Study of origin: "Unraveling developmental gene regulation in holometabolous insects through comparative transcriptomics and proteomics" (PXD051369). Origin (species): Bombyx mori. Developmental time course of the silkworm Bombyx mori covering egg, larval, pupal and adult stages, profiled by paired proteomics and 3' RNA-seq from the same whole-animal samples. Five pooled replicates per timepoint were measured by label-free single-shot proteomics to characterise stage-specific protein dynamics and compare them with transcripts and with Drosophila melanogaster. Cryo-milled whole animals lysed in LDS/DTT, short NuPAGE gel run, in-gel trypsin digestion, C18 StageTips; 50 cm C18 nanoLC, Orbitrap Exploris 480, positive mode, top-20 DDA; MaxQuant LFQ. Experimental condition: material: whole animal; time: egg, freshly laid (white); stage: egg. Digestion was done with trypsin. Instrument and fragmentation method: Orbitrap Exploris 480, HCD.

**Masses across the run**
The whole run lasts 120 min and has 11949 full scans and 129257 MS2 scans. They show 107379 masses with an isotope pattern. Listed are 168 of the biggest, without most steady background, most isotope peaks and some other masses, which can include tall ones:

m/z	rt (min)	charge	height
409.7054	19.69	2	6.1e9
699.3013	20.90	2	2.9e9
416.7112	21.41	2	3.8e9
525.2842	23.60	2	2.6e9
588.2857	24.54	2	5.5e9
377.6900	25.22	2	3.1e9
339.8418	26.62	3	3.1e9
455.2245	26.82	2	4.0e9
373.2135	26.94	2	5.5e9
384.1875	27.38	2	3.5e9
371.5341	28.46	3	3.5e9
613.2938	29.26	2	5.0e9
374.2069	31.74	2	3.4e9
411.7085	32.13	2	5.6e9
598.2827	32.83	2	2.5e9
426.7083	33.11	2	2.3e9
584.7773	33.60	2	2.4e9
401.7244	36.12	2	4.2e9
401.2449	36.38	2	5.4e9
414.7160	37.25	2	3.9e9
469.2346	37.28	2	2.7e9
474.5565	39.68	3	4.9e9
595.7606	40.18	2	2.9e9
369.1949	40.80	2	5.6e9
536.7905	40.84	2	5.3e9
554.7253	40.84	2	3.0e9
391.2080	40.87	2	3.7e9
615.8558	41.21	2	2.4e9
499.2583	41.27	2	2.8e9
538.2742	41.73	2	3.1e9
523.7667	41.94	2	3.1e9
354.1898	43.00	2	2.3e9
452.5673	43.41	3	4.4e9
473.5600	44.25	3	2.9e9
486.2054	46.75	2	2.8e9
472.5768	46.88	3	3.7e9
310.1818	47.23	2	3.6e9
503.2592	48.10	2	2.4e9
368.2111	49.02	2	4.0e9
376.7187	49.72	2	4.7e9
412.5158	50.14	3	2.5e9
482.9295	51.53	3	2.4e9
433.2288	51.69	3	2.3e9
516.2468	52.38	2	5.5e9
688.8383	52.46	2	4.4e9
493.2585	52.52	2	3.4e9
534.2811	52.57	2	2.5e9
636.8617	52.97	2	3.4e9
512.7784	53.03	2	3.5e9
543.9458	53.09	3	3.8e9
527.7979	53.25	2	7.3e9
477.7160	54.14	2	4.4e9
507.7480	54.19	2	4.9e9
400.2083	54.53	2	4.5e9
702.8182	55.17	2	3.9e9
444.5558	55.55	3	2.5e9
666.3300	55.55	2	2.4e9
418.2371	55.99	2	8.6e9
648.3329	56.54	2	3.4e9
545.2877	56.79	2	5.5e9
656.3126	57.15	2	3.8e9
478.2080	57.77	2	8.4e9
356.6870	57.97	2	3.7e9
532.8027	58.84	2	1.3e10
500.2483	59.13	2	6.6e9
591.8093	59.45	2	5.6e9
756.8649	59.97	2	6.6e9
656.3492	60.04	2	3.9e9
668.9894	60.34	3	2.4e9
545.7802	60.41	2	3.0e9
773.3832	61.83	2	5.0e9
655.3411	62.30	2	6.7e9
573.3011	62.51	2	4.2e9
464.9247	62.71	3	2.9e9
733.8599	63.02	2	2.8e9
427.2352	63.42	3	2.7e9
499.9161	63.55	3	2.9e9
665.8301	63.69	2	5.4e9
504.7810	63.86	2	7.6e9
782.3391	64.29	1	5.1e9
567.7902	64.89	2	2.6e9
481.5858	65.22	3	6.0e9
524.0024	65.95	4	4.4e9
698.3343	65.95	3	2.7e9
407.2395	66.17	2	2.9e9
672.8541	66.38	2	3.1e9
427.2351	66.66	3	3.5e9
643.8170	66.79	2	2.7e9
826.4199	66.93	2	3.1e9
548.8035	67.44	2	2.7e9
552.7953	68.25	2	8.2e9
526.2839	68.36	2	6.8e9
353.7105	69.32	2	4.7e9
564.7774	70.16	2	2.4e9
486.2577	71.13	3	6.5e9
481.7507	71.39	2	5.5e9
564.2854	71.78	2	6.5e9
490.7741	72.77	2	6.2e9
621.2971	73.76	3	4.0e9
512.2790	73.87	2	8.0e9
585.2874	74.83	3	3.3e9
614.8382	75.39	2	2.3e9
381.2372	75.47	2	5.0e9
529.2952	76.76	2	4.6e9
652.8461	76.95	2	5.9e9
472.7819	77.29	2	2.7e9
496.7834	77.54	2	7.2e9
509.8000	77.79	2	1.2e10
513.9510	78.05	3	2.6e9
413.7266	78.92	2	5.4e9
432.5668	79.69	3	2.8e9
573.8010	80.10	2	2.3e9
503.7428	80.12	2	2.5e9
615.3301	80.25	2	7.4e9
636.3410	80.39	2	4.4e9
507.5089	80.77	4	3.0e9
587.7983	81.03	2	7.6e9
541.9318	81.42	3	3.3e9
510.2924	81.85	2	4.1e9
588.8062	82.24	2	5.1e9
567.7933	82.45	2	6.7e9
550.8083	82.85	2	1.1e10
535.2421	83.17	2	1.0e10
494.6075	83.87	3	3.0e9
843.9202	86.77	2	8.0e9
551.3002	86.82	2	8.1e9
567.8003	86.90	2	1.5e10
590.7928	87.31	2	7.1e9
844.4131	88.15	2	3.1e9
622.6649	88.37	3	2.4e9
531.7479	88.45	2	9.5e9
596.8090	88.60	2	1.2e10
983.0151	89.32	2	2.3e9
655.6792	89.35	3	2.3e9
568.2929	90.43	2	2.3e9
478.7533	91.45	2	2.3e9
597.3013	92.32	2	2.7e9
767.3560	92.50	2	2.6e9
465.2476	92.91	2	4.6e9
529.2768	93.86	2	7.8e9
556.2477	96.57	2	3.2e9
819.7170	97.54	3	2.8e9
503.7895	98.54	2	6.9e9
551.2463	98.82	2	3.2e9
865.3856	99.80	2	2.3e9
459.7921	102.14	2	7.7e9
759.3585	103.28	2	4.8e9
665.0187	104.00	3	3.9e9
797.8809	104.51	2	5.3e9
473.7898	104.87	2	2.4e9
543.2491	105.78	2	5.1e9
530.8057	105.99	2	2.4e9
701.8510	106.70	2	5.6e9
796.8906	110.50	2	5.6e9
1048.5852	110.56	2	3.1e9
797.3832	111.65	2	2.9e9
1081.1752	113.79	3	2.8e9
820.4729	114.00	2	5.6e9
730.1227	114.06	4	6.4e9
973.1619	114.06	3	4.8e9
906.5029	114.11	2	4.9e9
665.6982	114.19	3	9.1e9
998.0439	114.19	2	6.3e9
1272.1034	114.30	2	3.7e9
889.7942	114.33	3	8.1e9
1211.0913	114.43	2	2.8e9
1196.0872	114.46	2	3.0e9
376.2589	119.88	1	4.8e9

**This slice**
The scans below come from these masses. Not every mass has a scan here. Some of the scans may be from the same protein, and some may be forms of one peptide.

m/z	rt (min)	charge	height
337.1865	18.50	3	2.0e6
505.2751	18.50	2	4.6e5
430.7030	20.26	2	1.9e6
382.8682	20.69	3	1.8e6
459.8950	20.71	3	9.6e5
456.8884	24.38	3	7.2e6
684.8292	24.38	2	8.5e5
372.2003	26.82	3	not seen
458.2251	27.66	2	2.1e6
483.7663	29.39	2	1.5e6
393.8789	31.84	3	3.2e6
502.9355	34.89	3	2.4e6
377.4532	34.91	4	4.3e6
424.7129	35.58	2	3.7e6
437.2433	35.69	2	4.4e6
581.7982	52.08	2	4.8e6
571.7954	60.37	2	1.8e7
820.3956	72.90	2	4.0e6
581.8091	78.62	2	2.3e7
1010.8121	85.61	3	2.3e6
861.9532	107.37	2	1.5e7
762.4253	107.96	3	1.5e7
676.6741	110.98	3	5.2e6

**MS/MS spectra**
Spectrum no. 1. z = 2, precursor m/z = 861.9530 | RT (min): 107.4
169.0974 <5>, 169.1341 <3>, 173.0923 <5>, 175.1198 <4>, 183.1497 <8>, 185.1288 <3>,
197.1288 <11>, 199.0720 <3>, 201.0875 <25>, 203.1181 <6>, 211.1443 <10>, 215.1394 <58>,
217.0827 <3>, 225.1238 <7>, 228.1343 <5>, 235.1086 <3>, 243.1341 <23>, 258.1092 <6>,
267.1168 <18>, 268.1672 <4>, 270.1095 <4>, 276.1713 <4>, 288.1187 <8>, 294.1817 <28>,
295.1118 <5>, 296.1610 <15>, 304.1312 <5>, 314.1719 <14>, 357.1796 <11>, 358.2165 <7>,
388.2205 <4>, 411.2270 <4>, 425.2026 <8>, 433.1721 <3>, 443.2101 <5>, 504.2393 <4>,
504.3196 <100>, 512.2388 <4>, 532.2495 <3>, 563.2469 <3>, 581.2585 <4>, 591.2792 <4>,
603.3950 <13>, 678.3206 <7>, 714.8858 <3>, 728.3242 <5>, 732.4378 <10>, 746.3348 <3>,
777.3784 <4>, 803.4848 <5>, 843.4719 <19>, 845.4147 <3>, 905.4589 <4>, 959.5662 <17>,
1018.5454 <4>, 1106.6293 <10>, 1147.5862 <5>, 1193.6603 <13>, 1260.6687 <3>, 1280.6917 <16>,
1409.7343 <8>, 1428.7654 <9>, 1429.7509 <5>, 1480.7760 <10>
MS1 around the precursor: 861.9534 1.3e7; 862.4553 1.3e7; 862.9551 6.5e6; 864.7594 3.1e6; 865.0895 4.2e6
Peak assignments: 294.18 -> y2, 504.32 -> y4, 732.44 -> y6, 959.57 -> y8, 1106.63 -> y9, 1193.66 -> y10, 1280.69 -> y11, 1409.73 -> y12, 1480.78 -> y13, 243.13 -> b2, 314.17 -> b3, 443.21 -> b4, 276.17 -> y2-H2O, 843.47 -> y7-NH3, 225.12 -> b2-H2O, 296.16 -> b3-H2O, 425.20 -> b4-H2O, 512.24 -> b5-H2O, 746.33 -> b7-H2O, 845.41 -> b8-H2O, 215.14 -> a2, 169.13 -> int(VP-CO), 173.09 -> int(AE-CO), 183.15 -> int(PI-CO), 185.13 -> int(IA), 197.13 -> int(VP), 199.07 -> int(ES-H2O), 201.09 -> int(AE), 211.14 -> int(PI), 217.08 -> int(ES), 228.13 -> int(VQ), 235.11 -> int(SF), 258.11 -> int(QE), 270.11 -> int(AES-H2O), 288.12 -> int(AES), 357.18 -> int(VQE), 358.22 -> int(PIF)
Sequence: EIAESSFVQEVPIFK (confidence 0.99)
Looks chimeric with: M(+15.99)FPALELNIDSELSK (2+), giving 295.11 -> b2, 905.46 -> y8, 1018.55 -> y9, 1147.59 -> y10, 1260.67 -> y11, 1428.77 -> y13

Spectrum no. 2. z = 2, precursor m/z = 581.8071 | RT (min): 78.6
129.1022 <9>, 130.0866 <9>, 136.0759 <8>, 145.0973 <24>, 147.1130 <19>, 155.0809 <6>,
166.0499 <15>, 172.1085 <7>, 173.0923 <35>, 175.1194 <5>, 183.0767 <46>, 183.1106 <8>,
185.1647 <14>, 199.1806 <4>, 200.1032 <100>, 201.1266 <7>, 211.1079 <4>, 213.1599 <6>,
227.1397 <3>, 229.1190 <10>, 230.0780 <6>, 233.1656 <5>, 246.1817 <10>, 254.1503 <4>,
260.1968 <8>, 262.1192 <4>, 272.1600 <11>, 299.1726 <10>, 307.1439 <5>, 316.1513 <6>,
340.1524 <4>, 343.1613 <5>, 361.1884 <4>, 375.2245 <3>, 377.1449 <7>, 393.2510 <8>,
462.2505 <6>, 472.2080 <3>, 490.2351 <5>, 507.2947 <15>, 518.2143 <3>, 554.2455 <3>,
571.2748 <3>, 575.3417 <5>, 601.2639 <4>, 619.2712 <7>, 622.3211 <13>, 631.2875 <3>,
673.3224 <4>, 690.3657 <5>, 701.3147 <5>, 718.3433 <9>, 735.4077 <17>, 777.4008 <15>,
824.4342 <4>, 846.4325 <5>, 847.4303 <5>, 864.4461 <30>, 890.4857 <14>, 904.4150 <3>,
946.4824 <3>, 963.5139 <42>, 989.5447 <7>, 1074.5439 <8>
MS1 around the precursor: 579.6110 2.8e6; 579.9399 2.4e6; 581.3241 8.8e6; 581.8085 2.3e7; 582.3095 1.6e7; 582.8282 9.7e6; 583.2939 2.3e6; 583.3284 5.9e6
Peak assignments: 147.11 -> y1, 246.18 -> y2, 393.25 -> y3, 507.29 -> y4, 622.32 -> y5, 735.41 -> y6, 864.45 -> y7, 963.51 -> y8, 200.10 -> b2, 299.17 -> b3, 129.10 -> y1-H2O, 130.09 -> y1-NH3, 846.43 -> y7-H2O, 847.43 -> y7-NH3, 946.48 -> y8-NH3, 1074.54 -> y9-NH3, 183.08 -> b2-NH3, 172.11 -> a2, 211.11 -> int(VE-H2O), 229.12 -> int(VE), 230.08 -> int(DN), 262.12 -> int(NF), 343.16 -> int(LDN), 361.19 -> int(NFV), 377.14 -> int(DNF), 472.21 -> int(ELDN)
Sequence: AQVELDNFVK (confidence 0.99)
Looks chimeric with: TAVLSDISDIK (2+), giving 173.09 -> b2, 260.20 -> y2, 272.16 -> b3, 375.22 -> y3, 575.34 -> y5, 690.37 -> y6, 777.40 -> y7, 890.49 -> y8

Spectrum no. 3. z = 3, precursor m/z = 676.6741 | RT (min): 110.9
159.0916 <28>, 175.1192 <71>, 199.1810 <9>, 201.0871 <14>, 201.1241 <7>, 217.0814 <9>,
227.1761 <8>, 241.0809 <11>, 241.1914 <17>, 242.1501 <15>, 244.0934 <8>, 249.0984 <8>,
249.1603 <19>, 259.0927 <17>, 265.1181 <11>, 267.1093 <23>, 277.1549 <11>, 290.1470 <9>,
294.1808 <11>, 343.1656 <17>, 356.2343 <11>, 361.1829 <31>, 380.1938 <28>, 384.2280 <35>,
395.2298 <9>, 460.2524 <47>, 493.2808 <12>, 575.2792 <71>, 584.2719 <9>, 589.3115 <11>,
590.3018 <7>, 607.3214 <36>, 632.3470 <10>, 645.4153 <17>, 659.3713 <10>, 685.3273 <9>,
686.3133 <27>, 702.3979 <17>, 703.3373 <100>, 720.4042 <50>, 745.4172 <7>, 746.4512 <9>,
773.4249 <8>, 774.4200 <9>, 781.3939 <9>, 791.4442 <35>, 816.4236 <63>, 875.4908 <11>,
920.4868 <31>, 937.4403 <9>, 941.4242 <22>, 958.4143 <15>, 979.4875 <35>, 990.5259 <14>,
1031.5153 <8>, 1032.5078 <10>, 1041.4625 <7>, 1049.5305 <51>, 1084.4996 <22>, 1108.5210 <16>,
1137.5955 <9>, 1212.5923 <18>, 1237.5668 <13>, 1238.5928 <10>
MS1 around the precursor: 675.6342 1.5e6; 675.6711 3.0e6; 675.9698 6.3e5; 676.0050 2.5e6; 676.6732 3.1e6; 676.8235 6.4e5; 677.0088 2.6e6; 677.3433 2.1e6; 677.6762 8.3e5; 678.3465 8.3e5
Peak assignments: 175.12 -> y1, 290.15 -> y2, 361.18 -> y3, 460.25 -> y4, 575.28 -> y5, 703.34 -> y6, 816.42 -> y7, 979.49 -> y8, 1108.52 -> y9, 1237.57 -> y10, 267.11 -> b2, 380.19 -> b3, 493.28 -> b4, 607.32 -> b5, 720.40 -> b6, 791.44 -> b7, 920.49 -> b8, 1049.53 -> b9, 1212.59 -> b10, 685.33 -> y6-H2O, 686.31 -> y6-NH3, 249.10 -> b2-H2O, 589.31 -> b5-H2O, 702.40 -> b6-H2O, 773.42 -> b7-H2O, 774.42 -> b7-NH3, 1031.52 -> b9-H2O, 1032.51 -> b9-NH3, 199.18 -> int(LL-CO), 201.09 -> int(AE), 227.18 -> int(LL), 241.08 -> int(EE-H2O), 242.15 -> int(LQ), 244.09 -> int(QD), 249.16 -> int(YL-CO), 259.09 -> int(EE), 277.15 -> int(YL)
Sequence: EHLLNLAEEYLQDVADR (confidence 0.99)

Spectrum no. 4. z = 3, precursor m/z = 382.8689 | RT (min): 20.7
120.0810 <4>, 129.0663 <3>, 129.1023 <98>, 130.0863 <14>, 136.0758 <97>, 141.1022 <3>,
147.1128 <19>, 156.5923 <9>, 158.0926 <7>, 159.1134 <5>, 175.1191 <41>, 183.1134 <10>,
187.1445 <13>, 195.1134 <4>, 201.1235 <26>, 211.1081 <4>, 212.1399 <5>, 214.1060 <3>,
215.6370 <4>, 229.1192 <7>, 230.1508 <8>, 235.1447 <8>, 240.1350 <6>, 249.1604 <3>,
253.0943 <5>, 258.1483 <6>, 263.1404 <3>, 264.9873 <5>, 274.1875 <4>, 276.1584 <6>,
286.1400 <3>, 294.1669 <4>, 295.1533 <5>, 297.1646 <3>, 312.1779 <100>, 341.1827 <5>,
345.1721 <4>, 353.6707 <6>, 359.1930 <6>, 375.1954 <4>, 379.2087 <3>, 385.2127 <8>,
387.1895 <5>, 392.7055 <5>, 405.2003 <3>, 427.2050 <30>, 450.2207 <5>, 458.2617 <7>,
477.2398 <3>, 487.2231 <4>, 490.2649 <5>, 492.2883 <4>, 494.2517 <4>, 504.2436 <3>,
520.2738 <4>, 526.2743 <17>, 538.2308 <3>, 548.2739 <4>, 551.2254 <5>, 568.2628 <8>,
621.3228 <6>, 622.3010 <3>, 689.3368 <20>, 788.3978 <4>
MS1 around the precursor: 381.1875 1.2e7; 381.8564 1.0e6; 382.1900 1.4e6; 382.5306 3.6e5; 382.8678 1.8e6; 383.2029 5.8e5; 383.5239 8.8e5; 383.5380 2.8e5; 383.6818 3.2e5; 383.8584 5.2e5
Peak assignments: 175.12 -> y1, 312.18 -> y2, 156.59 -> y2^2, 427.21 -> y3, 214.11 -> y3^2, 526.27 -> y4, 689.34 -> y5, 345.17 -> y5^2, 788.40 -> y6, 230.15 -> b2, 359.19 -> b3, 458.26 -> b4, 621.32 -> b5, 158.09 -> y1-NH3, 294.17 -> y2-H2O, 295.15 -> y2-NH3, 450.22 -> y7-H2O^2, 212.14 -> b2-H2O, 341.18 -> b3-H2O, 201.12 -> int(EV-CO), 211.11 -> int(EV-H2O), 229.12 -> int(EV), 235.14 -> int(VY-CO), 253.09 -> int(DH), 263.14 -> int(VY), 520.27 -> int(KEVY), 136.08 -> imm Y
Sequence: TKEVYVDHR (confidence 0.98)

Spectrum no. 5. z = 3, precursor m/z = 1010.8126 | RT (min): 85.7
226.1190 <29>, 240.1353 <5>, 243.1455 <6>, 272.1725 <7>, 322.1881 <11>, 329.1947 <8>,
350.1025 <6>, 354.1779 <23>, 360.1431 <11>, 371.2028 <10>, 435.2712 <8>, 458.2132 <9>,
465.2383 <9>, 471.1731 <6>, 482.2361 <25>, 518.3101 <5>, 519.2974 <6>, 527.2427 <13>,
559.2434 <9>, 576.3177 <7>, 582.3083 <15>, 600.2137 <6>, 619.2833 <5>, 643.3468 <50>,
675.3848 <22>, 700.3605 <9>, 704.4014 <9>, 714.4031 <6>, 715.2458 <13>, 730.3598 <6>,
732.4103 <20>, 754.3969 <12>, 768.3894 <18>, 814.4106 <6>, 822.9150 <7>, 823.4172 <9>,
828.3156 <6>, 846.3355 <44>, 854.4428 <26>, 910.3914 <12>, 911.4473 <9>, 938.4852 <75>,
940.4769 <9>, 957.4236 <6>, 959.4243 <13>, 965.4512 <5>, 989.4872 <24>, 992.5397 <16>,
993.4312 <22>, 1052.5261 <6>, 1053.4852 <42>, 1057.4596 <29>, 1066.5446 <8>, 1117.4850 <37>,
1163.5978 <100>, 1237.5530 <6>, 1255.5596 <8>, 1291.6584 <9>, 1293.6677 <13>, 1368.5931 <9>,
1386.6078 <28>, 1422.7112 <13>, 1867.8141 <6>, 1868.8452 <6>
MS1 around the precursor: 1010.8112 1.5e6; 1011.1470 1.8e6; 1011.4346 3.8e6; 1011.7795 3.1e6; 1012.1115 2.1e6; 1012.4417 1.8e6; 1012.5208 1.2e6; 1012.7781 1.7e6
Peak assignments: 272.17 -> y2, 329.19 -> y3, 754.40 -> y7, 938.49 -> y9, 1066.54 -> y10, 1163.60 -> y11, 582.31 -> y11^2, 1291.66 -> y12, 822.92 -> y16^2, 910.39 -> b9, 1057.46 -> b10, 1255.56 -> b12, 1386.61 -> b13, 1867.81 -> b18, 823.42 -> y8-H2O, 814.41 -> y16-NH3^2, 1237.55 -> b12-H2O, 619.28 -> b12-H2O^2, 1368.59 -> b13-H2O, 226.12 -> int(PGA), 240.14 -> int(PAA), 354.18 -> int(QQP), 482.24 -> int(QQPQ)
Sequence: APDTASTHEFPTMPGAQQPQPSPAAWGPR (confidence 0.90)

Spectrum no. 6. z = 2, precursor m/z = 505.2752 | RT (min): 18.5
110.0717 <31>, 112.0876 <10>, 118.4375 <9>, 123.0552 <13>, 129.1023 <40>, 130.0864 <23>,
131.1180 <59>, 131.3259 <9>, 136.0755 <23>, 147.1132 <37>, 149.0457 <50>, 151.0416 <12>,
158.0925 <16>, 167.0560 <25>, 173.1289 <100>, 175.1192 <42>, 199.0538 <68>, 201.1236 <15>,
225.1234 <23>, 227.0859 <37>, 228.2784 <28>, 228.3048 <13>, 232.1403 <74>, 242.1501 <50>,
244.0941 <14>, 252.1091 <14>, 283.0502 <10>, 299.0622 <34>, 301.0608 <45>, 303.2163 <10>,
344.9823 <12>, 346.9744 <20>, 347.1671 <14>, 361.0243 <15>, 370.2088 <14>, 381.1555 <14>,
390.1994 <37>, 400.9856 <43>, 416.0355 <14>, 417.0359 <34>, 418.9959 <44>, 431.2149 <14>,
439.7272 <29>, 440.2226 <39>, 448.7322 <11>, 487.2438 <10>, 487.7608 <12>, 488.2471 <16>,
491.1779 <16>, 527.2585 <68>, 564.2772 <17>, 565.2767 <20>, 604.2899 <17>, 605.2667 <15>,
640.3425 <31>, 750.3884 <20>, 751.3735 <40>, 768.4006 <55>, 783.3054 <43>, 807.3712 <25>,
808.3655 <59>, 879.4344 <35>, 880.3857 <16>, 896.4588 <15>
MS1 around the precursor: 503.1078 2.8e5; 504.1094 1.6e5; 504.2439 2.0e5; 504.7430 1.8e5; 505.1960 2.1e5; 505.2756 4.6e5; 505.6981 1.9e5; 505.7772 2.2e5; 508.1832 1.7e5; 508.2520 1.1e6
Peak assignments: 147.11 -> y1, 390.20 -> y3, 527.26 -> y4, 640.34 -> y5, 768.40 -> y6, 896.46 -> y7, 448.73 -> y7^2, 242.15 -> b2, 370.21 -> b3, 129.10 -> y1-H2O, 130.09 -> y1-NH3, 750.39 -> y6-H2O, 751.37 -> y6-NH3, 879.43 -> y7-NH3, 439.73 -> y7-H2O^2, 440.22 -> y7-NH3^2, 225.12 -> b2-NH3, 110.07 -> imm H
Sequence: IQQIHNEK (confidence 0.99)

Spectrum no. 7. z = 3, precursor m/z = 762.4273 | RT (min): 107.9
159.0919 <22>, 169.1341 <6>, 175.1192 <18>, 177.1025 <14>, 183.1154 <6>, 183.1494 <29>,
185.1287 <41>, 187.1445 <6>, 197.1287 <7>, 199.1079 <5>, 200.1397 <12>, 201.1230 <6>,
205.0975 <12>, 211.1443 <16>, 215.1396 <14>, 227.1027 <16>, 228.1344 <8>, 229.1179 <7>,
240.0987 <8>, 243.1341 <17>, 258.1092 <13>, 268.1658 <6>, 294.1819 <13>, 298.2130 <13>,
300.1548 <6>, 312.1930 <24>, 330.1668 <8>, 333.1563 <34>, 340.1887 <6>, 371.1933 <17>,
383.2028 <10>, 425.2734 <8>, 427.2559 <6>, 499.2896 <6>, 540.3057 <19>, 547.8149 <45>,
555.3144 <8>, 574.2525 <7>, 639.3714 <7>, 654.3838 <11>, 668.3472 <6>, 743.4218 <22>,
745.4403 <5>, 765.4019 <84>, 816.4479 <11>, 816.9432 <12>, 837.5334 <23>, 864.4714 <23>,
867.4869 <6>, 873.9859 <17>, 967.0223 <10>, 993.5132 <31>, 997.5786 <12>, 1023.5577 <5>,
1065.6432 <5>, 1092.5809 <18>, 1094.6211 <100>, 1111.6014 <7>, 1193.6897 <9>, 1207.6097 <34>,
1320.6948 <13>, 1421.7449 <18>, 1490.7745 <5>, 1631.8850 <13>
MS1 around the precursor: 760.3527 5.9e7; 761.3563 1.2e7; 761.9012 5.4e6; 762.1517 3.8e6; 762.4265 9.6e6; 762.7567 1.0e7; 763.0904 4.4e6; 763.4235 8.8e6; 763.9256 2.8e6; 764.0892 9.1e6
Peak assignments: 175.12 -> y1, 668.35 -> y5, 765.40 -> y6, 383.20 -> y6^2, 864.47 -> y7, 993.51 -> y8, 1092.58 -> y9, 1207.61 -> y10, 1320.69 -> y11, 1421.74 -> y12, 1631.89 -> y14, 816.45 -> y14^2, 185.13 -> b2, 298.21 -> b3, 427.26 -> b4, 555.31 -> b5, 654.38 -> b6, 1193.69 -> b11, 294.18 -> int(PIT-H2O), 312.19 -> int(PIT), 330.17 -> int(TID), 371.19 -> int(LEQ), 425.27 -> int(PITI), 540.31 -> int(PITID), 639.37 -> int(PITIDV), 816.94 -> y14^2 M+1
Sequence: ALLEQVPITIDVEVPNELHR (confidence 0.90)

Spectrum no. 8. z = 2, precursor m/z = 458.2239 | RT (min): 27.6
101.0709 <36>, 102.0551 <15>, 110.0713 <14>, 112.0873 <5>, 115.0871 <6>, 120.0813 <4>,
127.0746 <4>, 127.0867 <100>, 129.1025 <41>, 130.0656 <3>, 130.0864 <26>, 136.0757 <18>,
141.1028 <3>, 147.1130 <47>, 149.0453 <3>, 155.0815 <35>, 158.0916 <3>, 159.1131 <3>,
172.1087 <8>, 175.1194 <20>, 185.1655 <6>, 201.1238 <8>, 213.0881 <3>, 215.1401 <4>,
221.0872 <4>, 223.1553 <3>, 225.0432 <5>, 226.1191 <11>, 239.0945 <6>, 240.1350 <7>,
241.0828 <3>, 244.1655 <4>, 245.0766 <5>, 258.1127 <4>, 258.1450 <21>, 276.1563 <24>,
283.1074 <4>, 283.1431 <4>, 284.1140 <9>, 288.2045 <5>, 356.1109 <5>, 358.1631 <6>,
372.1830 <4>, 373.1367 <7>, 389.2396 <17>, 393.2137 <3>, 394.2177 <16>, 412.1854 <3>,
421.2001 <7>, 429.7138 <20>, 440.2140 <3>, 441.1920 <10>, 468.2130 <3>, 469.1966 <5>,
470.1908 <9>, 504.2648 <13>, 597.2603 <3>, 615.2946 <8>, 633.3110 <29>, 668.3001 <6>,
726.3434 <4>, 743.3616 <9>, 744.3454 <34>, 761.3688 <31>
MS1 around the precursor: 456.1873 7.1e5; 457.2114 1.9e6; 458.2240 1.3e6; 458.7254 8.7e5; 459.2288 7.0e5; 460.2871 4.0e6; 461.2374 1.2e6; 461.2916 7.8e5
Peak assignments: 147.11 -> y1, 276.16 -> y2, 389.24 -> y3, 504.26 -> y4, 633.31 -> y5, 761.37 -> y6, 429.71 -> y7^2, 155.08 -> b2, 283.14 -> b3, 412.19 -> b4, 129.10 -> y1-H2O, 130.09 -> y1-NH3, 258.15 -> y2-H2O, 615.29 -> y5-H2O, 743.36 -> y6-H2O, 744.35 -> y6-NH3, 372.18 -> y6-H2O^2, 421.20 -> y7-NH3^2, 127.09 -> a2, 226.12 -> int(PQ), 245.08 -> int(ED), 358.16 -> int(EDI), 373.14 -> int(QED), 470.19 -> int(PQED), 101.07 -> imm Q, 102.06 -> imm E
Sequence: GPQEDIEK (confidence 0.99)

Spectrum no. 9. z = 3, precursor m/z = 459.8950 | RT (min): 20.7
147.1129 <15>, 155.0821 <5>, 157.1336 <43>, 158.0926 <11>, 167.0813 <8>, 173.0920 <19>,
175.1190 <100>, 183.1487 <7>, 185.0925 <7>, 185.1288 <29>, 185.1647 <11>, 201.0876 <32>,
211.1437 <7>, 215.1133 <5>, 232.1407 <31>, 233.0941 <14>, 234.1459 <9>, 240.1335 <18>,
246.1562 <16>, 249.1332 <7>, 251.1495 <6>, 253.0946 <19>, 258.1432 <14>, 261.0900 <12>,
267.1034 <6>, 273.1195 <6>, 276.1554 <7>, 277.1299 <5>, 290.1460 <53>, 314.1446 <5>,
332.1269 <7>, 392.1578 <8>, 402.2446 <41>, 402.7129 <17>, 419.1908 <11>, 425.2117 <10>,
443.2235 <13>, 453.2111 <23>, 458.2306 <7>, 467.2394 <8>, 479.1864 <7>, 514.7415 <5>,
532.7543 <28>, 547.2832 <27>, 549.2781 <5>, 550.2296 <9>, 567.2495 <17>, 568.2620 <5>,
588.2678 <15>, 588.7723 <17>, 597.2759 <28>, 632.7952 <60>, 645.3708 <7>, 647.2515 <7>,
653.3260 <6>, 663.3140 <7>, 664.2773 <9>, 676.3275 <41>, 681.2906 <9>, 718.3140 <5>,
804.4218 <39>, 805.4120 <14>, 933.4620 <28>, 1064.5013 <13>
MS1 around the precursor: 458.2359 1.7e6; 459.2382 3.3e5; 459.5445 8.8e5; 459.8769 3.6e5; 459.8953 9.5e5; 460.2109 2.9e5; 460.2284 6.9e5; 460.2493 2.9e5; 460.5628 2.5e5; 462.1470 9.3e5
Peak assignments: 175.12 -> y1, 290.15 -> y2, 419.19 -> y3, 547.28 -> y4, 676.33 -> y5, 804.42 -> y6, 402.71 -> y6^2, 933.46 -> y7, 467.24 -> y7^2, 1064.50 -> y8, 532.75 -> y8^2, 597.28 -> y9^2, 632.80 -> y10^2, 185.13 -> b2, 158.09 -> y1-NH3, 273.12 -> y2-NH3, 458.23 -> y7-H2O^2, 588.27 -> y9-H2O^2, 157.13 -> a2, 173.09 -> int(AE-CO), 201.09 -> int(AE), 233.09 -> int(EM-CO), 240.13 -> int(EK-H2O), 258.14 -> int(EK), 261.09 -> int(EM), 332.13 -> int(AEM), 588.77 -> y9-H2O^2 M+1
Sequence: IAEMEKEKEDR (confidence 0.99)

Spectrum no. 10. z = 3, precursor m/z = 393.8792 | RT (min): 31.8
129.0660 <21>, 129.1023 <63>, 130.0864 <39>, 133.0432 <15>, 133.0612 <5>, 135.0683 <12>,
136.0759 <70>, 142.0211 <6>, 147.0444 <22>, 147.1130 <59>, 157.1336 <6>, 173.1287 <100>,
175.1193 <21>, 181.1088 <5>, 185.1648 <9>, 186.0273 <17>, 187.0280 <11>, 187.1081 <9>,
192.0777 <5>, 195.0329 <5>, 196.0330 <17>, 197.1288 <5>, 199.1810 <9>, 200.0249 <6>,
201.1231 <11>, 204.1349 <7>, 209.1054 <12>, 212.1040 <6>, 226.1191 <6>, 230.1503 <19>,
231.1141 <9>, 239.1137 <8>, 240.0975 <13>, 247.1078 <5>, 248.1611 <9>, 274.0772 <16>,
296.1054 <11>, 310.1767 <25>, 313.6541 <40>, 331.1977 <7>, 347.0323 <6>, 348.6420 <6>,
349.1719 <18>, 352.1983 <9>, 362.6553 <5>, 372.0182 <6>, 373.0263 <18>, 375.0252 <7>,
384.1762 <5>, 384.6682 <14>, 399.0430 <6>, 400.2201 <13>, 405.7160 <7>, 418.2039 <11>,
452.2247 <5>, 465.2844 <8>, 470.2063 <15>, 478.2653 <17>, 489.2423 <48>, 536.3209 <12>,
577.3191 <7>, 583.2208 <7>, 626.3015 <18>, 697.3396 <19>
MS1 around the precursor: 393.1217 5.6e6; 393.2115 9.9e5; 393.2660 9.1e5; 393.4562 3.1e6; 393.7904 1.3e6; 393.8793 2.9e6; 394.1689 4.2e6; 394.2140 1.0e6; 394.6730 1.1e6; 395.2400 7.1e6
Peak assignments: 175.12 -> y1, 418.20 -> y3, 489.24 -> y4, 626.30 -> y5, 313.65 -> y5^2, 697.34 -> y6, 349.17 -> y6^2, 405.72 -> y7^2, 239.11 -> b2-H2O, 240.10 -> b2-NH3, 352.20 -> b3-H2O, 465.28 -> b4-H2O, 536.32 -> b5-H2O
Sequence: QQLLAHANER (confidence 0.99)

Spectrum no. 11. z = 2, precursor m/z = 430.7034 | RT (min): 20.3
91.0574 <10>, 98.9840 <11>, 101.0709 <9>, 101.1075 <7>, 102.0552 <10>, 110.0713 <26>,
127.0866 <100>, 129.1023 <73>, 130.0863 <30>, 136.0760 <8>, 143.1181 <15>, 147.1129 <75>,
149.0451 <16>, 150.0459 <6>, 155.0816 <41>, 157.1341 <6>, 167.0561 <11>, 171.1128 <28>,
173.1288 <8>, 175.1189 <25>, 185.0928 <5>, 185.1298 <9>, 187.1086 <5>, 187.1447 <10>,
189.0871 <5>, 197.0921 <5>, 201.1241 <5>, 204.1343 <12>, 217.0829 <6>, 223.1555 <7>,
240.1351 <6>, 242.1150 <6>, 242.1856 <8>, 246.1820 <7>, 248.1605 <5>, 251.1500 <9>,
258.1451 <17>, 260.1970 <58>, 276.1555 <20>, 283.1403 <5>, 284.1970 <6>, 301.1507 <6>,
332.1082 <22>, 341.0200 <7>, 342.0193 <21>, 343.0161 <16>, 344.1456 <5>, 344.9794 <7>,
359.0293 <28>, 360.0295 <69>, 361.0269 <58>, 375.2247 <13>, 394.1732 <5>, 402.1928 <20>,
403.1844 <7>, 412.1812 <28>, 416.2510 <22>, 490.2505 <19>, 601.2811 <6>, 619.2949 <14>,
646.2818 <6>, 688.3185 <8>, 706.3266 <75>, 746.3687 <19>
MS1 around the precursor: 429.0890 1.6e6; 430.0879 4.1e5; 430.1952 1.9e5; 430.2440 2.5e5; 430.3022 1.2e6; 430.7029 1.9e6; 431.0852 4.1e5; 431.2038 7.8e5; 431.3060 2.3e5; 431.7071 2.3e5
Peak assignments: 147.11 -> y1, 276.16 -> y2, 375.22 -> y3, 490.25 -> y4, 619.29 -> y5, 706.33 -> y6, 402.19 -> y7^2, 155.08 -> b2, 242.12 -> b3, 129.10 -> y1-H2O, 130.09 -> y1-NH3, 258.15 -> y2-H2O, 601.28 -> y5-H2O, 688.32 -> y6-H2O, 127.09 -> a2, 332.11 -> int(SED), 344.15 -> int(EDV), 101.11 -> imm K, 102.06 -> imm E
Sequence: GPSEDVEK (confidence 0.99)

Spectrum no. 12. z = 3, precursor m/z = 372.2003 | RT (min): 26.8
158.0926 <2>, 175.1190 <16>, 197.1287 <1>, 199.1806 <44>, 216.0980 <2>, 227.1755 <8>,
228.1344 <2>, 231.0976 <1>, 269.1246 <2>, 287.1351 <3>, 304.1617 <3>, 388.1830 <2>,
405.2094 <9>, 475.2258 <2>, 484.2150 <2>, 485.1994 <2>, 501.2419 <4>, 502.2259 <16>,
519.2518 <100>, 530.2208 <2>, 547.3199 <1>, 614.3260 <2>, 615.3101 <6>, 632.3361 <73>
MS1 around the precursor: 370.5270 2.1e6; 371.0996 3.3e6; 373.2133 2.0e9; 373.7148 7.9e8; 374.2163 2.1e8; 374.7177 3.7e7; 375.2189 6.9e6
Peak assignments: 175.12 -> y1, 547.32 -> y5, 158.09 -> y1-NH3
Sequence: ELTSHTATVR (confidence 0.60)

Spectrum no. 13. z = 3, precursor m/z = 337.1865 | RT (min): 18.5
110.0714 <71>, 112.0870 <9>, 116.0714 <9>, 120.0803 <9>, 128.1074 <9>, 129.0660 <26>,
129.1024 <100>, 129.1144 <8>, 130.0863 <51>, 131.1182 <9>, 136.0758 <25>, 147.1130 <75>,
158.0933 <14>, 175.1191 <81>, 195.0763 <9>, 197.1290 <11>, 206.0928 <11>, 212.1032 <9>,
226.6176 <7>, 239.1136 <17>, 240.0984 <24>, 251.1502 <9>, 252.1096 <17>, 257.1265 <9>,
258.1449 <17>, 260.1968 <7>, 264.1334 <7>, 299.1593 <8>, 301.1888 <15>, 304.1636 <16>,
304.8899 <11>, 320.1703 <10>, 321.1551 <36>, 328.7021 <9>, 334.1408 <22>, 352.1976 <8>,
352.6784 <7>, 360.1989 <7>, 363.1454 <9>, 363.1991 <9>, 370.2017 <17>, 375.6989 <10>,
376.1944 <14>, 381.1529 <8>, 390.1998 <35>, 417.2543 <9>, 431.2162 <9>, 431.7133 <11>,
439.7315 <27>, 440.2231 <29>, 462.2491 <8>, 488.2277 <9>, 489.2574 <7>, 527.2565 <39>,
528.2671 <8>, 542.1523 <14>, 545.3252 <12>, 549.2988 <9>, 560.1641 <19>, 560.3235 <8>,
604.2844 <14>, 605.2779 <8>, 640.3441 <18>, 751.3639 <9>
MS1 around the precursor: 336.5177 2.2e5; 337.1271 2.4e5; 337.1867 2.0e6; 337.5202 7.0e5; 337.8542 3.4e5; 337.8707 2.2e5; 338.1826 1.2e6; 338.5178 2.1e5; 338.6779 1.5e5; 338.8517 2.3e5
The same neutral mass as scan 6, in a different charge state and at about the same time. Shared peaks include scan 6's y1, y3, y4 and y5.
Peak assignments: 147.11 -> y1, 390.20 -> y3, 527.26 -> y4, 264.13 -> y4^2, 640.34 -> y5, 129.10 -> y1-H2O, 130.09 -> y1-NH3, 258.14 -> y2-H2O, 375.70 -> y6-H2O^2, 376.19 -> y6-NH3^2, 439.73 -> y7-H2O^2, 440.22 -> y7-NH3^2, 352.20 -> b3-H2O, 381.15 -> int(HNE), 110.07 -> imm H
Sequence: IQQIHNEK (confidence 0.99)

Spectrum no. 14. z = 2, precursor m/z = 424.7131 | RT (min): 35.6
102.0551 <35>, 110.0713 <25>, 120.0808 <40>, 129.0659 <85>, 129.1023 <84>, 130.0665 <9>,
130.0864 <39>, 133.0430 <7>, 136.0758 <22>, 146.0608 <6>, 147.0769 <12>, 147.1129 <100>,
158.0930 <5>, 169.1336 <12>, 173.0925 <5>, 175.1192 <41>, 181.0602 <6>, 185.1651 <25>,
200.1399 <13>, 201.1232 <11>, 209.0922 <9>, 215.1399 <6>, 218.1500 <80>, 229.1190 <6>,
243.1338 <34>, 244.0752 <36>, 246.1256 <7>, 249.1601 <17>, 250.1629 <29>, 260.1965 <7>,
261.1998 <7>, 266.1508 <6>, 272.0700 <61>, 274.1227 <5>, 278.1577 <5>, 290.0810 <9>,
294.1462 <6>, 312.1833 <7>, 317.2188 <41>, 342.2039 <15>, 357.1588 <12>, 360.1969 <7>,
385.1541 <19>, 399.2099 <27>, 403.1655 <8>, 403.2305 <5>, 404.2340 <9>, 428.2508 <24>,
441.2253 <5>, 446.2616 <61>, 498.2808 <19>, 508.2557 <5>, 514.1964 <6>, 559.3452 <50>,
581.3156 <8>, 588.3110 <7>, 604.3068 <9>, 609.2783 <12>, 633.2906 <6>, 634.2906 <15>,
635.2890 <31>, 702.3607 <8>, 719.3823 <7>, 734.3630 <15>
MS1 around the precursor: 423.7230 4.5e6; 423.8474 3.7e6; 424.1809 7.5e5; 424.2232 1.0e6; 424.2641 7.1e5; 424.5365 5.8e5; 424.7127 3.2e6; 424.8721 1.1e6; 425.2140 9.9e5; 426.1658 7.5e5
Peak assignments: 147.11 -> y1, 218.15 -> y2, 317.22 -> y3, 446.26 -> y4, 559.35 -> y5, 719.38 -> y6, 290.08 -> b2, 403.17 -> b3, 129.10 -> y1-H2O, 130.09 -> y1-NH3, 200.14 -> y2-H2O, 201.12 -> y2-NH3, 428.25 -> y4-H2O, 272.07 -> b2-H2O, 385.15 -> b3-H2O, 514.20 -> b4-H2O, 102.06 -> a1, 215.14 -> int(IE-CO), 229.12 -> int(EV), 243.13 -> int(IE), 246.13 -> int(C(+57.02)I-CO), 274.12 -> int(C(+57.02)I), 342.20 -> int(IEV), 133.04 -> imm C(cam)
Sequence: EC(+57.02)IEVAK (confidence 0.99)

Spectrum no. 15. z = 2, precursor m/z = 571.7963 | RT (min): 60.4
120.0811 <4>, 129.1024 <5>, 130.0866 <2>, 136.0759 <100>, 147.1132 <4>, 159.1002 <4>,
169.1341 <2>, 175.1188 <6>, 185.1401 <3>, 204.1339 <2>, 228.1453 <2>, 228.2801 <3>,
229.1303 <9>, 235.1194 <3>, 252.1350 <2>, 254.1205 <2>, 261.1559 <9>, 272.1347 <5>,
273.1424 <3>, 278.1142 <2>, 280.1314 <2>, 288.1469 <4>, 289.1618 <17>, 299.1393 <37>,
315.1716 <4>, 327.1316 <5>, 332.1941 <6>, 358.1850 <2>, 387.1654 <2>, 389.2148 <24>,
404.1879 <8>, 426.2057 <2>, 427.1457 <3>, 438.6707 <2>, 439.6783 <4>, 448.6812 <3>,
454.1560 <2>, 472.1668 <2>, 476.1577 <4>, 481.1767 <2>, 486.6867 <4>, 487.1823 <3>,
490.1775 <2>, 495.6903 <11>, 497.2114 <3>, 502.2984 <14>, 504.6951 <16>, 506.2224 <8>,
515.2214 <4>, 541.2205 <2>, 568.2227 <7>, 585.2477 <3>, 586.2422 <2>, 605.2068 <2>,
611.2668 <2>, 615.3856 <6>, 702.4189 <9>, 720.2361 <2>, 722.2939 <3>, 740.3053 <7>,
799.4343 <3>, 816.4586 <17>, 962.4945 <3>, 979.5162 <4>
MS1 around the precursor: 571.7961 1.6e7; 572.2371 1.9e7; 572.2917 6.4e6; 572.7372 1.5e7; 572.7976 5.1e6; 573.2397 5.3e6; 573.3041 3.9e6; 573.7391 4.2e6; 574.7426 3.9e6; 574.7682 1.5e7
Peak assignments: 147.11 -> y1, 204.13 -> y2, 261.16 -> y3, 332.19 -> y4, 389.21 -> y5, 502.30 -> y6, 615.39 -> y7, 702.42 -> y8, 816.46 -> y9, 979.52 -> y10, 327.13 -> b2, 129.10 -> y1-H2O, 130.09 -> y1-NH3, 315.17 -> y4-NH3, 799.43 -> y9-NH3, 962.49 -> y10-NH3, 299.14 -> a2, 278.11 -> int(YN), 136.08 -> imm Y
Sequence: YYNSLIGAGGK (confidence 0.99)

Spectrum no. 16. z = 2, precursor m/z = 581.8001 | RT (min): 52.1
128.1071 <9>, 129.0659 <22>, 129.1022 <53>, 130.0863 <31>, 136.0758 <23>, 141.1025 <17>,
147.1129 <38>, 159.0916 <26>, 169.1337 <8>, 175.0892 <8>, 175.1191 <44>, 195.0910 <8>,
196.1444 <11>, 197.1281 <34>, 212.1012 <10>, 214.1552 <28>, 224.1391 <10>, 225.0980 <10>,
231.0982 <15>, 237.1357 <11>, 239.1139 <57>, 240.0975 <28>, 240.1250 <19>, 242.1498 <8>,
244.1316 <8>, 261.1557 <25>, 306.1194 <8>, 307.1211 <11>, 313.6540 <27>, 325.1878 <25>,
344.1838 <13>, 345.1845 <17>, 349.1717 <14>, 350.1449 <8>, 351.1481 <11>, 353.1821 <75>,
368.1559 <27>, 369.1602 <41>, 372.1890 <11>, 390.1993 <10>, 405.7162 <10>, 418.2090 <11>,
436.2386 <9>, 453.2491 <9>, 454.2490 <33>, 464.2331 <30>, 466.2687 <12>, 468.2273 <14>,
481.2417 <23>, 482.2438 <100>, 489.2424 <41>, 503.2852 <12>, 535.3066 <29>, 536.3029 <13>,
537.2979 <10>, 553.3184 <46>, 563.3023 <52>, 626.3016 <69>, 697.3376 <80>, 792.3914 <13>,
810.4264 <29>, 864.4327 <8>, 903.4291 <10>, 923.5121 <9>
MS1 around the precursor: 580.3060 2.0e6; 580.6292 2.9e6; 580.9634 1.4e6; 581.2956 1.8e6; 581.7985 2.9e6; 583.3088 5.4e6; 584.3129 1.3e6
Compared with scan 10, the neutral mass is about 17.03 Da lighter. The peaks in common include that scan's y1, y3, y4, y5, y5^2, y6, y6^2 and y7^2.
Peak assignments: 175.12 -> y1, 418.21 -> y3, 489.24 -> y4, 626.30 -> y5, 313.65 -> y5^2, 697.34 -> y6, 349.17 -> y6^2, 810.43 -> y7, 405.72 -> y7^2, 923.51 -> y8, 240.10 -> b2, 353.18 -> b3, 466.27 -> b4, 537.30 -> b5, 453.25 -> y8-H2O^2, 212.10 -> a2, 325.19 -> a3
Sequence: (-17.03)-QQLLAHANER (confidence 0.99)

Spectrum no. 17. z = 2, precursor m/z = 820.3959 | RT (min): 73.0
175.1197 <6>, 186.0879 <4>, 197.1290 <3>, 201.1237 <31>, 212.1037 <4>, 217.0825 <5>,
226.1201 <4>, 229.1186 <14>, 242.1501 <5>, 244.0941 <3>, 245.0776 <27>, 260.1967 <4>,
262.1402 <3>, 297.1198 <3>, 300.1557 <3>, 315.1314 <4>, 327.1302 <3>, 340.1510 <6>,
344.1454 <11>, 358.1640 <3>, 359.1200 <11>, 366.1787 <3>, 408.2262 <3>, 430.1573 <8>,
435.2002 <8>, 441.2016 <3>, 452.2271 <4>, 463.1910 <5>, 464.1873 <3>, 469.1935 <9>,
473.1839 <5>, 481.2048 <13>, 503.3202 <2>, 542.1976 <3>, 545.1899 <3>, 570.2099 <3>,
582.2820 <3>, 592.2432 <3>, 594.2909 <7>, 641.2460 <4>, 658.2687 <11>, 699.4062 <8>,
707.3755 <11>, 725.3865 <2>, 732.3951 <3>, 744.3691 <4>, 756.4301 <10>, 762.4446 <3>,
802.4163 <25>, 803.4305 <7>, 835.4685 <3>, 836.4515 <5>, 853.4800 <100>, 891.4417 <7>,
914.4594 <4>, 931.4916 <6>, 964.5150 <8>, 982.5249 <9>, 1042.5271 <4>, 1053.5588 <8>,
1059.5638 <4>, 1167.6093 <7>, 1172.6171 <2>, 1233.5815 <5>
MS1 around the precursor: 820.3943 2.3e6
Peak assignments: 260.20 -> y2, 699.41 -> y6, 756.43 -> y7, 853.48 -> y8, 982.52 -> y9, 1053.56 -> y10, 1167.61 -> y11, 229.12 -> b2, 344.15 -> b3, 473.18 -> b4, 658.27 -> b6, 835.47 -> y8-H2O, 836.45 -> y8-NH3, 964.52 -> y9-H2O, 570.21 -> b5-NH3, 641.25 -> b6-NH3, 201.12 -> a2, 186.09 -> int(NA), 212.10 -> int(PN), 217.08 -> int(DE-CO), 244.09 -> int(EN), 245.08 -> int(DE), 297.12 -> int(ENA-H2O), 315.13 -> int(ENA), 327.13 -> int(PND), 340.15 -> int(IDE-H2O), 358.16 -> int(IDE), 359.12 -> int(DEN), 366.18 -> int(PGPN), 430.16 -> int(DENA), 481.20 -> int(PGPND), 594.29 -> int(PGPNDI)
Sequence: DIDENAEPGPNDIIK (confidence 0.99)

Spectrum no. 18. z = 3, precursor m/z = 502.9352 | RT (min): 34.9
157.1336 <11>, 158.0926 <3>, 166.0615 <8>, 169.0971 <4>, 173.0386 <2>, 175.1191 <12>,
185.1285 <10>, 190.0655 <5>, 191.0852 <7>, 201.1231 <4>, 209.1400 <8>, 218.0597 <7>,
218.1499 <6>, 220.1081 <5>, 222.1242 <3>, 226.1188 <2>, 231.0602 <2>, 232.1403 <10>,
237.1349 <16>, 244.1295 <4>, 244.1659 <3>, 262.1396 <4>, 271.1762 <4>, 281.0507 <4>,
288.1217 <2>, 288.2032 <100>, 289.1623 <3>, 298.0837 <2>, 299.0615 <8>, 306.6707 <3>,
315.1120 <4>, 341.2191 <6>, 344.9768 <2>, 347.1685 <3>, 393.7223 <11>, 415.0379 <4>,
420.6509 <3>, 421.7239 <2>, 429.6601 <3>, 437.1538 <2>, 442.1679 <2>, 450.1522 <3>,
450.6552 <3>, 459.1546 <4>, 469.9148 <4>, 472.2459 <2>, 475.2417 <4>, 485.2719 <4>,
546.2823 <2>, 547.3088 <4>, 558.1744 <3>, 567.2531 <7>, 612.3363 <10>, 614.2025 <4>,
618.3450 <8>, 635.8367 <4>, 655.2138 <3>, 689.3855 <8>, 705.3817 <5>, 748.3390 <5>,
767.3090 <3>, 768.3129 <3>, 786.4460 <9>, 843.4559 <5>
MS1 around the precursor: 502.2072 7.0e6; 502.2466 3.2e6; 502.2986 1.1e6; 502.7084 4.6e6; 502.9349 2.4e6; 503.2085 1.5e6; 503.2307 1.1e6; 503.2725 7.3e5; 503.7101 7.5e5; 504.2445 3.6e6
Peak assignments: 618.35 -> y5, 705.38 -> y6, 421.72 -> y7^2, 472.25 -> y8^2, 635.84 -> y11^2, 469.91 -> y12^3, 237.13 -> b2, 226.12 -> b4^2, 209.14 -> a2
Sequence: VHVDITHSEDKVK (confidence 0.90)
Looks chimeric with: C(+57.02)GPAAESIAK (2+), giving 218.06 -> b2, 218.15 -> y2, 315.11 -> b3, 547.31 -> y5, 689.39 -> y7, 843.46 -> y9

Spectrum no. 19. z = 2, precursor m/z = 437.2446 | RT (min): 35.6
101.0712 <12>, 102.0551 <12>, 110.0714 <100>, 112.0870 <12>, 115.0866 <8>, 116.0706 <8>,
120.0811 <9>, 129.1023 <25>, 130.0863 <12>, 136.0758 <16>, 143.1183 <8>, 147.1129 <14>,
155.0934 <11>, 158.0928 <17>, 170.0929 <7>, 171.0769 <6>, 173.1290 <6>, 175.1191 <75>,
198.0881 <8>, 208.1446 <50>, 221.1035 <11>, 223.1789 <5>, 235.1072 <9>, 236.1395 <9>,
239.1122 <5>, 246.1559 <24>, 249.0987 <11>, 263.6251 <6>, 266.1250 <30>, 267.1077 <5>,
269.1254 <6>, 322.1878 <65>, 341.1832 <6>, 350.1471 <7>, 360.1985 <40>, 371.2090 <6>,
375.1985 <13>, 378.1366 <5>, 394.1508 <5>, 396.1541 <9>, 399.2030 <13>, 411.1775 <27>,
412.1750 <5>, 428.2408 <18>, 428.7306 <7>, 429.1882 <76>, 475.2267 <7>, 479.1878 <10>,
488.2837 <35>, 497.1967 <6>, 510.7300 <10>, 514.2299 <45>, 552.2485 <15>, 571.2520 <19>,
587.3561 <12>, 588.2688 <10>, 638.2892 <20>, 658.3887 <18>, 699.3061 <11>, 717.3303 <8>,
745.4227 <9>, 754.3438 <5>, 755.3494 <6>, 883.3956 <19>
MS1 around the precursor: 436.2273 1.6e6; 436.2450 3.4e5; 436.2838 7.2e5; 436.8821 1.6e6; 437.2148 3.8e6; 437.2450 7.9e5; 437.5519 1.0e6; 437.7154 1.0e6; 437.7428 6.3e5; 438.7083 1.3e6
Peak assignments: 175.12 -> y1, 246.16 -> y2, 375.20 -> y3, 488.28 -> y4, 587.36 -> y5, 658.39 -> y6, 745.42 -> y7, 158.09 -> y1-NH3, 198.09 -> b2-H2O, 269.13 -> b3-H2O, 101.07 -> a1, 428.24 -> prec-H2O^2, 428.73 -> prec-NH3^2, 102.06 -> imm E, 112.09 -> imm R-NH3
Sequence: QSAVLEAR (confidence 0.99)

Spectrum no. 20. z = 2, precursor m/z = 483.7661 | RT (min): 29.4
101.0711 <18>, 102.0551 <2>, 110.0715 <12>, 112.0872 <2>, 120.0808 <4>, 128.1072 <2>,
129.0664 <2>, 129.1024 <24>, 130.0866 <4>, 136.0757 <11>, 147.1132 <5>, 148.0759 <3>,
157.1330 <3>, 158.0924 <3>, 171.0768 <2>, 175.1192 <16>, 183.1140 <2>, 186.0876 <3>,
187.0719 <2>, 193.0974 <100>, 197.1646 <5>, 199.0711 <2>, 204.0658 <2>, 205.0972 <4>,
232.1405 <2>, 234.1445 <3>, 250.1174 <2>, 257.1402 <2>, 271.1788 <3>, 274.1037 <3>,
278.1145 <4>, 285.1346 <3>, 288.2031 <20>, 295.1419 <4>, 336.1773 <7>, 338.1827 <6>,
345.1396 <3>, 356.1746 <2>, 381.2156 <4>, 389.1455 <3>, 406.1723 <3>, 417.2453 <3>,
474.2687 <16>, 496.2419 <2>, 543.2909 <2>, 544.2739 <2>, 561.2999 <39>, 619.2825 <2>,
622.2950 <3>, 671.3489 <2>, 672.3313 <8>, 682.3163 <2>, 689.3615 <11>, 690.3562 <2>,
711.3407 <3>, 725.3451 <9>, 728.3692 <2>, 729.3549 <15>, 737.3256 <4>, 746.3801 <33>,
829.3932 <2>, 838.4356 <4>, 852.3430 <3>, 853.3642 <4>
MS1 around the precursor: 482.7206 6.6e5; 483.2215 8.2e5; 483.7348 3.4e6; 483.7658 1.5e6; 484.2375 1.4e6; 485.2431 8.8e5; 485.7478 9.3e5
Peak assignments: 147.11 -> y1, 234.14 -> y2, 381.22 -> y3, 496.24 -> y4, 725.35 -> y6, 838.44 -> y7, 129.10 -> y1-H2O, 130.09 -> y1-NH3, 101.07 -> imm Q, 120.08 -> imm F
Sequence: KITQDFSK (confidence 0.90)

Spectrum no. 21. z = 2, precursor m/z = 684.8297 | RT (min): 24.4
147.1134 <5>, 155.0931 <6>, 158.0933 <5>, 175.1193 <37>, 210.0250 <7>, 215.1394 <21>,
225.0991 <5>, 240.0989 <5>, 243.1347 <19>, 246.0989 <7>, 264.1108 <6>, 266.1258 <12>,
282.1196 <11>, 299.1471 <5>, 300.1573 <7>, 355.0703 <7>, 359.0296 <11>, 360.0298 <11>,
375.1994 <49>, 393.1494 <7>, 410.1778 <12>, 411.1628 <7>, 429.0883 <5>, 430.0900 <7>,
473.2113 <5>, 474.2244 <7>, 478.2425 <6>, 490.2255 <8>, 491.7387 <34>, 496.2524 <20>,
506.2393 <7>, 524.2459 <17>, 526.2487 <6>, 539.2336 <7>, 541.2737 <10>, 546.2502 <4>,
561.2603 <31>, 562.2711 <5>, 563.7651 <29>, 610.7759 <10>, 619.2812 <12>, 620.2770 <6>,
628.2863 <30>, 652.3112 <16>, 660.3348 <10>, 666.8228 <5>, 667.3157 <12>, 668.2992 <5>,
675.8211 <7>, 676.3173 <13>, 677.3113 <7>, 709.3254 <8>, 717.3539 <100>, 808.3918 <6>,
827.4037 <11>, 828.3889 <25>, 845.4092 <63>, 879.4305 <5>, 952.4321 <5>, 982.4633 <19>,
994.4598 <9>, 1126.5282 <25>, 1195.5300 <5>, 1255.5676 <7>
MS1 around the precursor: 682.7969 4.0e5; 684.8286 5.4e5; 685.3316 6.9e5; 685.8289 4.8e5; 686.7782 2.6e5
Peak assignments: 175.12 -> y1, 375.20 -> y3, 490.23 -> y4, 561.26 -> y5, 660.33 -> y6, 717.35 -> y7, 845.41 -> y8, 982.46 -> y9, 491.74 -> y9^2, 1126.53 -> y11, 563.77 -> y11^2, 1255.57 -> y12, 628.29 -> y12^2, 243.13 -> b2, 300.16 -> b3, 524.25 -> b5, 652.31 -> b6, 709.33 -> b7, 808.39 -> b8, 879.43 -> b9, 994.46 -> b10, 158.09 -> y1-NH3, 827.40 -> y8-H2O, 828.39 -> y8-NH3, 526.25 -> y10-H2O^2, 619.28 -> y12-H2O^2, 506.24 -> b5-H2O, 215.14 -> a2, 496.25 -> a5, 675.82 -> prec-H2O^2, 676.32 -> prec-NH3^2, 225.10 -> int(SH), 264.11 -> int(GSH-H2O), 266.13 -> int(HQ), 282.12 -> int(GSH), 410.18 -> int(GSHQ), 411.16 -> int(EGSH)
Sequence: IEGSHQGVADAER (confidence 0.99)

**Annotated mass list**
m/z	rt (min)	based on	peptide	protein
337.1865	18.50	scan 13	IQQIHNEK	K Homology domain-containing protein (A0A8R2QUL6)
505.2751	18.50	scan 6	IQQIHNEK	K Homology domain-containing protein (A0A8R2QUL6)
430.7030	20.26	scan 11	GPSEDVEK	K Homology domain-containing protein (A0A8R2QUL6)
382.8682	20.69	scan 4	TKEVYVDHR	K Homology domain-containing protein (A0A8R2QUL6)
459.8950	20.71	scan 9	IAEMEKEKEDR	K Homology domain-containing protein (A0A8R2QUL6)
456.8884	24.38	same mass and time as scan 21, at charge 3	IEGSHQGVADAER	K Homology domain-containing protein (A0A8R2QUL6)
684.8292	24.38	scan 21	IEGSHQGVADAER	K Homology domain-containing protein (A0A8R2QUL6)
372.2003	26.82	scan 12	ELTSHTATVR (uncertain)	K Homology domain-containing protein (A0A8R2QUL6), if the peptide is right
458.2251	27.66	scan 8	GPQEDIEK	K Homology domain-containing protein (A0A8R2QUL6)
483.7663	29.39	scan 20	KITQDFSK	K Homology domain-containing protein (A0A8R2QUL6)
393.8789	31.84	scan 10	QQLLAHANER	K Homology domain-containing protein (A0A8R2QUL6)
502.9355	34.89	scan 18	VHVDITHSEDKVK	K Homology domain-containing protein (A0A8R2QUL6)
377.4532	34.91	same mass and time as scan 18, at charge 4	VHVDITHSEDKVK	K Homology domain-containing protein (A0A8R2QUL6)
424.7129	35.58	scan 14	EC(+57.02)IEVAK	K Homology domain-containing protein (A0A8R2QUL6)
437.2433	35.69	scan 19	QSAVLEAR	K Homology domain-containing protein (A0A8R2QUL6)
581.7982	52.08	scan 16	(-17.03)-QQLLAHANER	K Homology domain-containing protein (A0A8R2QUL6)
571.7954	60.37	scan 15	YYNSLIGAGGK	K Homology domain-containing protein (A0A8R2QUL6)
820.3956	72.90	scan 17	DIDENAEPGPNDIIK	K Homology domain-containing protein (A0A8R2QUL6)
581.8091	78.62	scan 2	AQVELDNFVK	K Homology domain-containing protein (A0A8R2QUL6)
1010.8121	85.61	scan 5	APDTASTHEFPTMPGAQQPQPSPAAWGPR	K Homology domain-containing protein (A0A8R2QUL6)
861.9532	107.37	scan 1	EIAESSFVQEVPIFK	K Homology domain-containing protein (A0A8R2QUL6)
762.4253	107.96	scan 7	ALLEQVPITIDVEVPNELHR	K Homology domain-containing protein (A0A8R2QUL6)
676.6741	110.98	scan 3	EHLLNLAEEYLQDVADR	K Homology domain-containing protein (A0A8R2QUL6)

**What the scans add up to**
- Scans 1, 2, 3, 4, 5, 6, 7, 8, 9, 10, 11, 13, 14, 15, 16, 17, 18, 19, 20 and 21: 18 peptides of K Homology domain-containing protein (A0A8R2QUL6). These scans cover residues 128-135, 384-404, 415-424, 477-489, 503-511, 552-559, 570-584, 637-644, 658-668, 698-705, 708-717, 848-854, 918-932, 946-965, 1015-1025, 1161-1177 and 1217-1245 of its 1246 residues. Scan 12 may belong here too.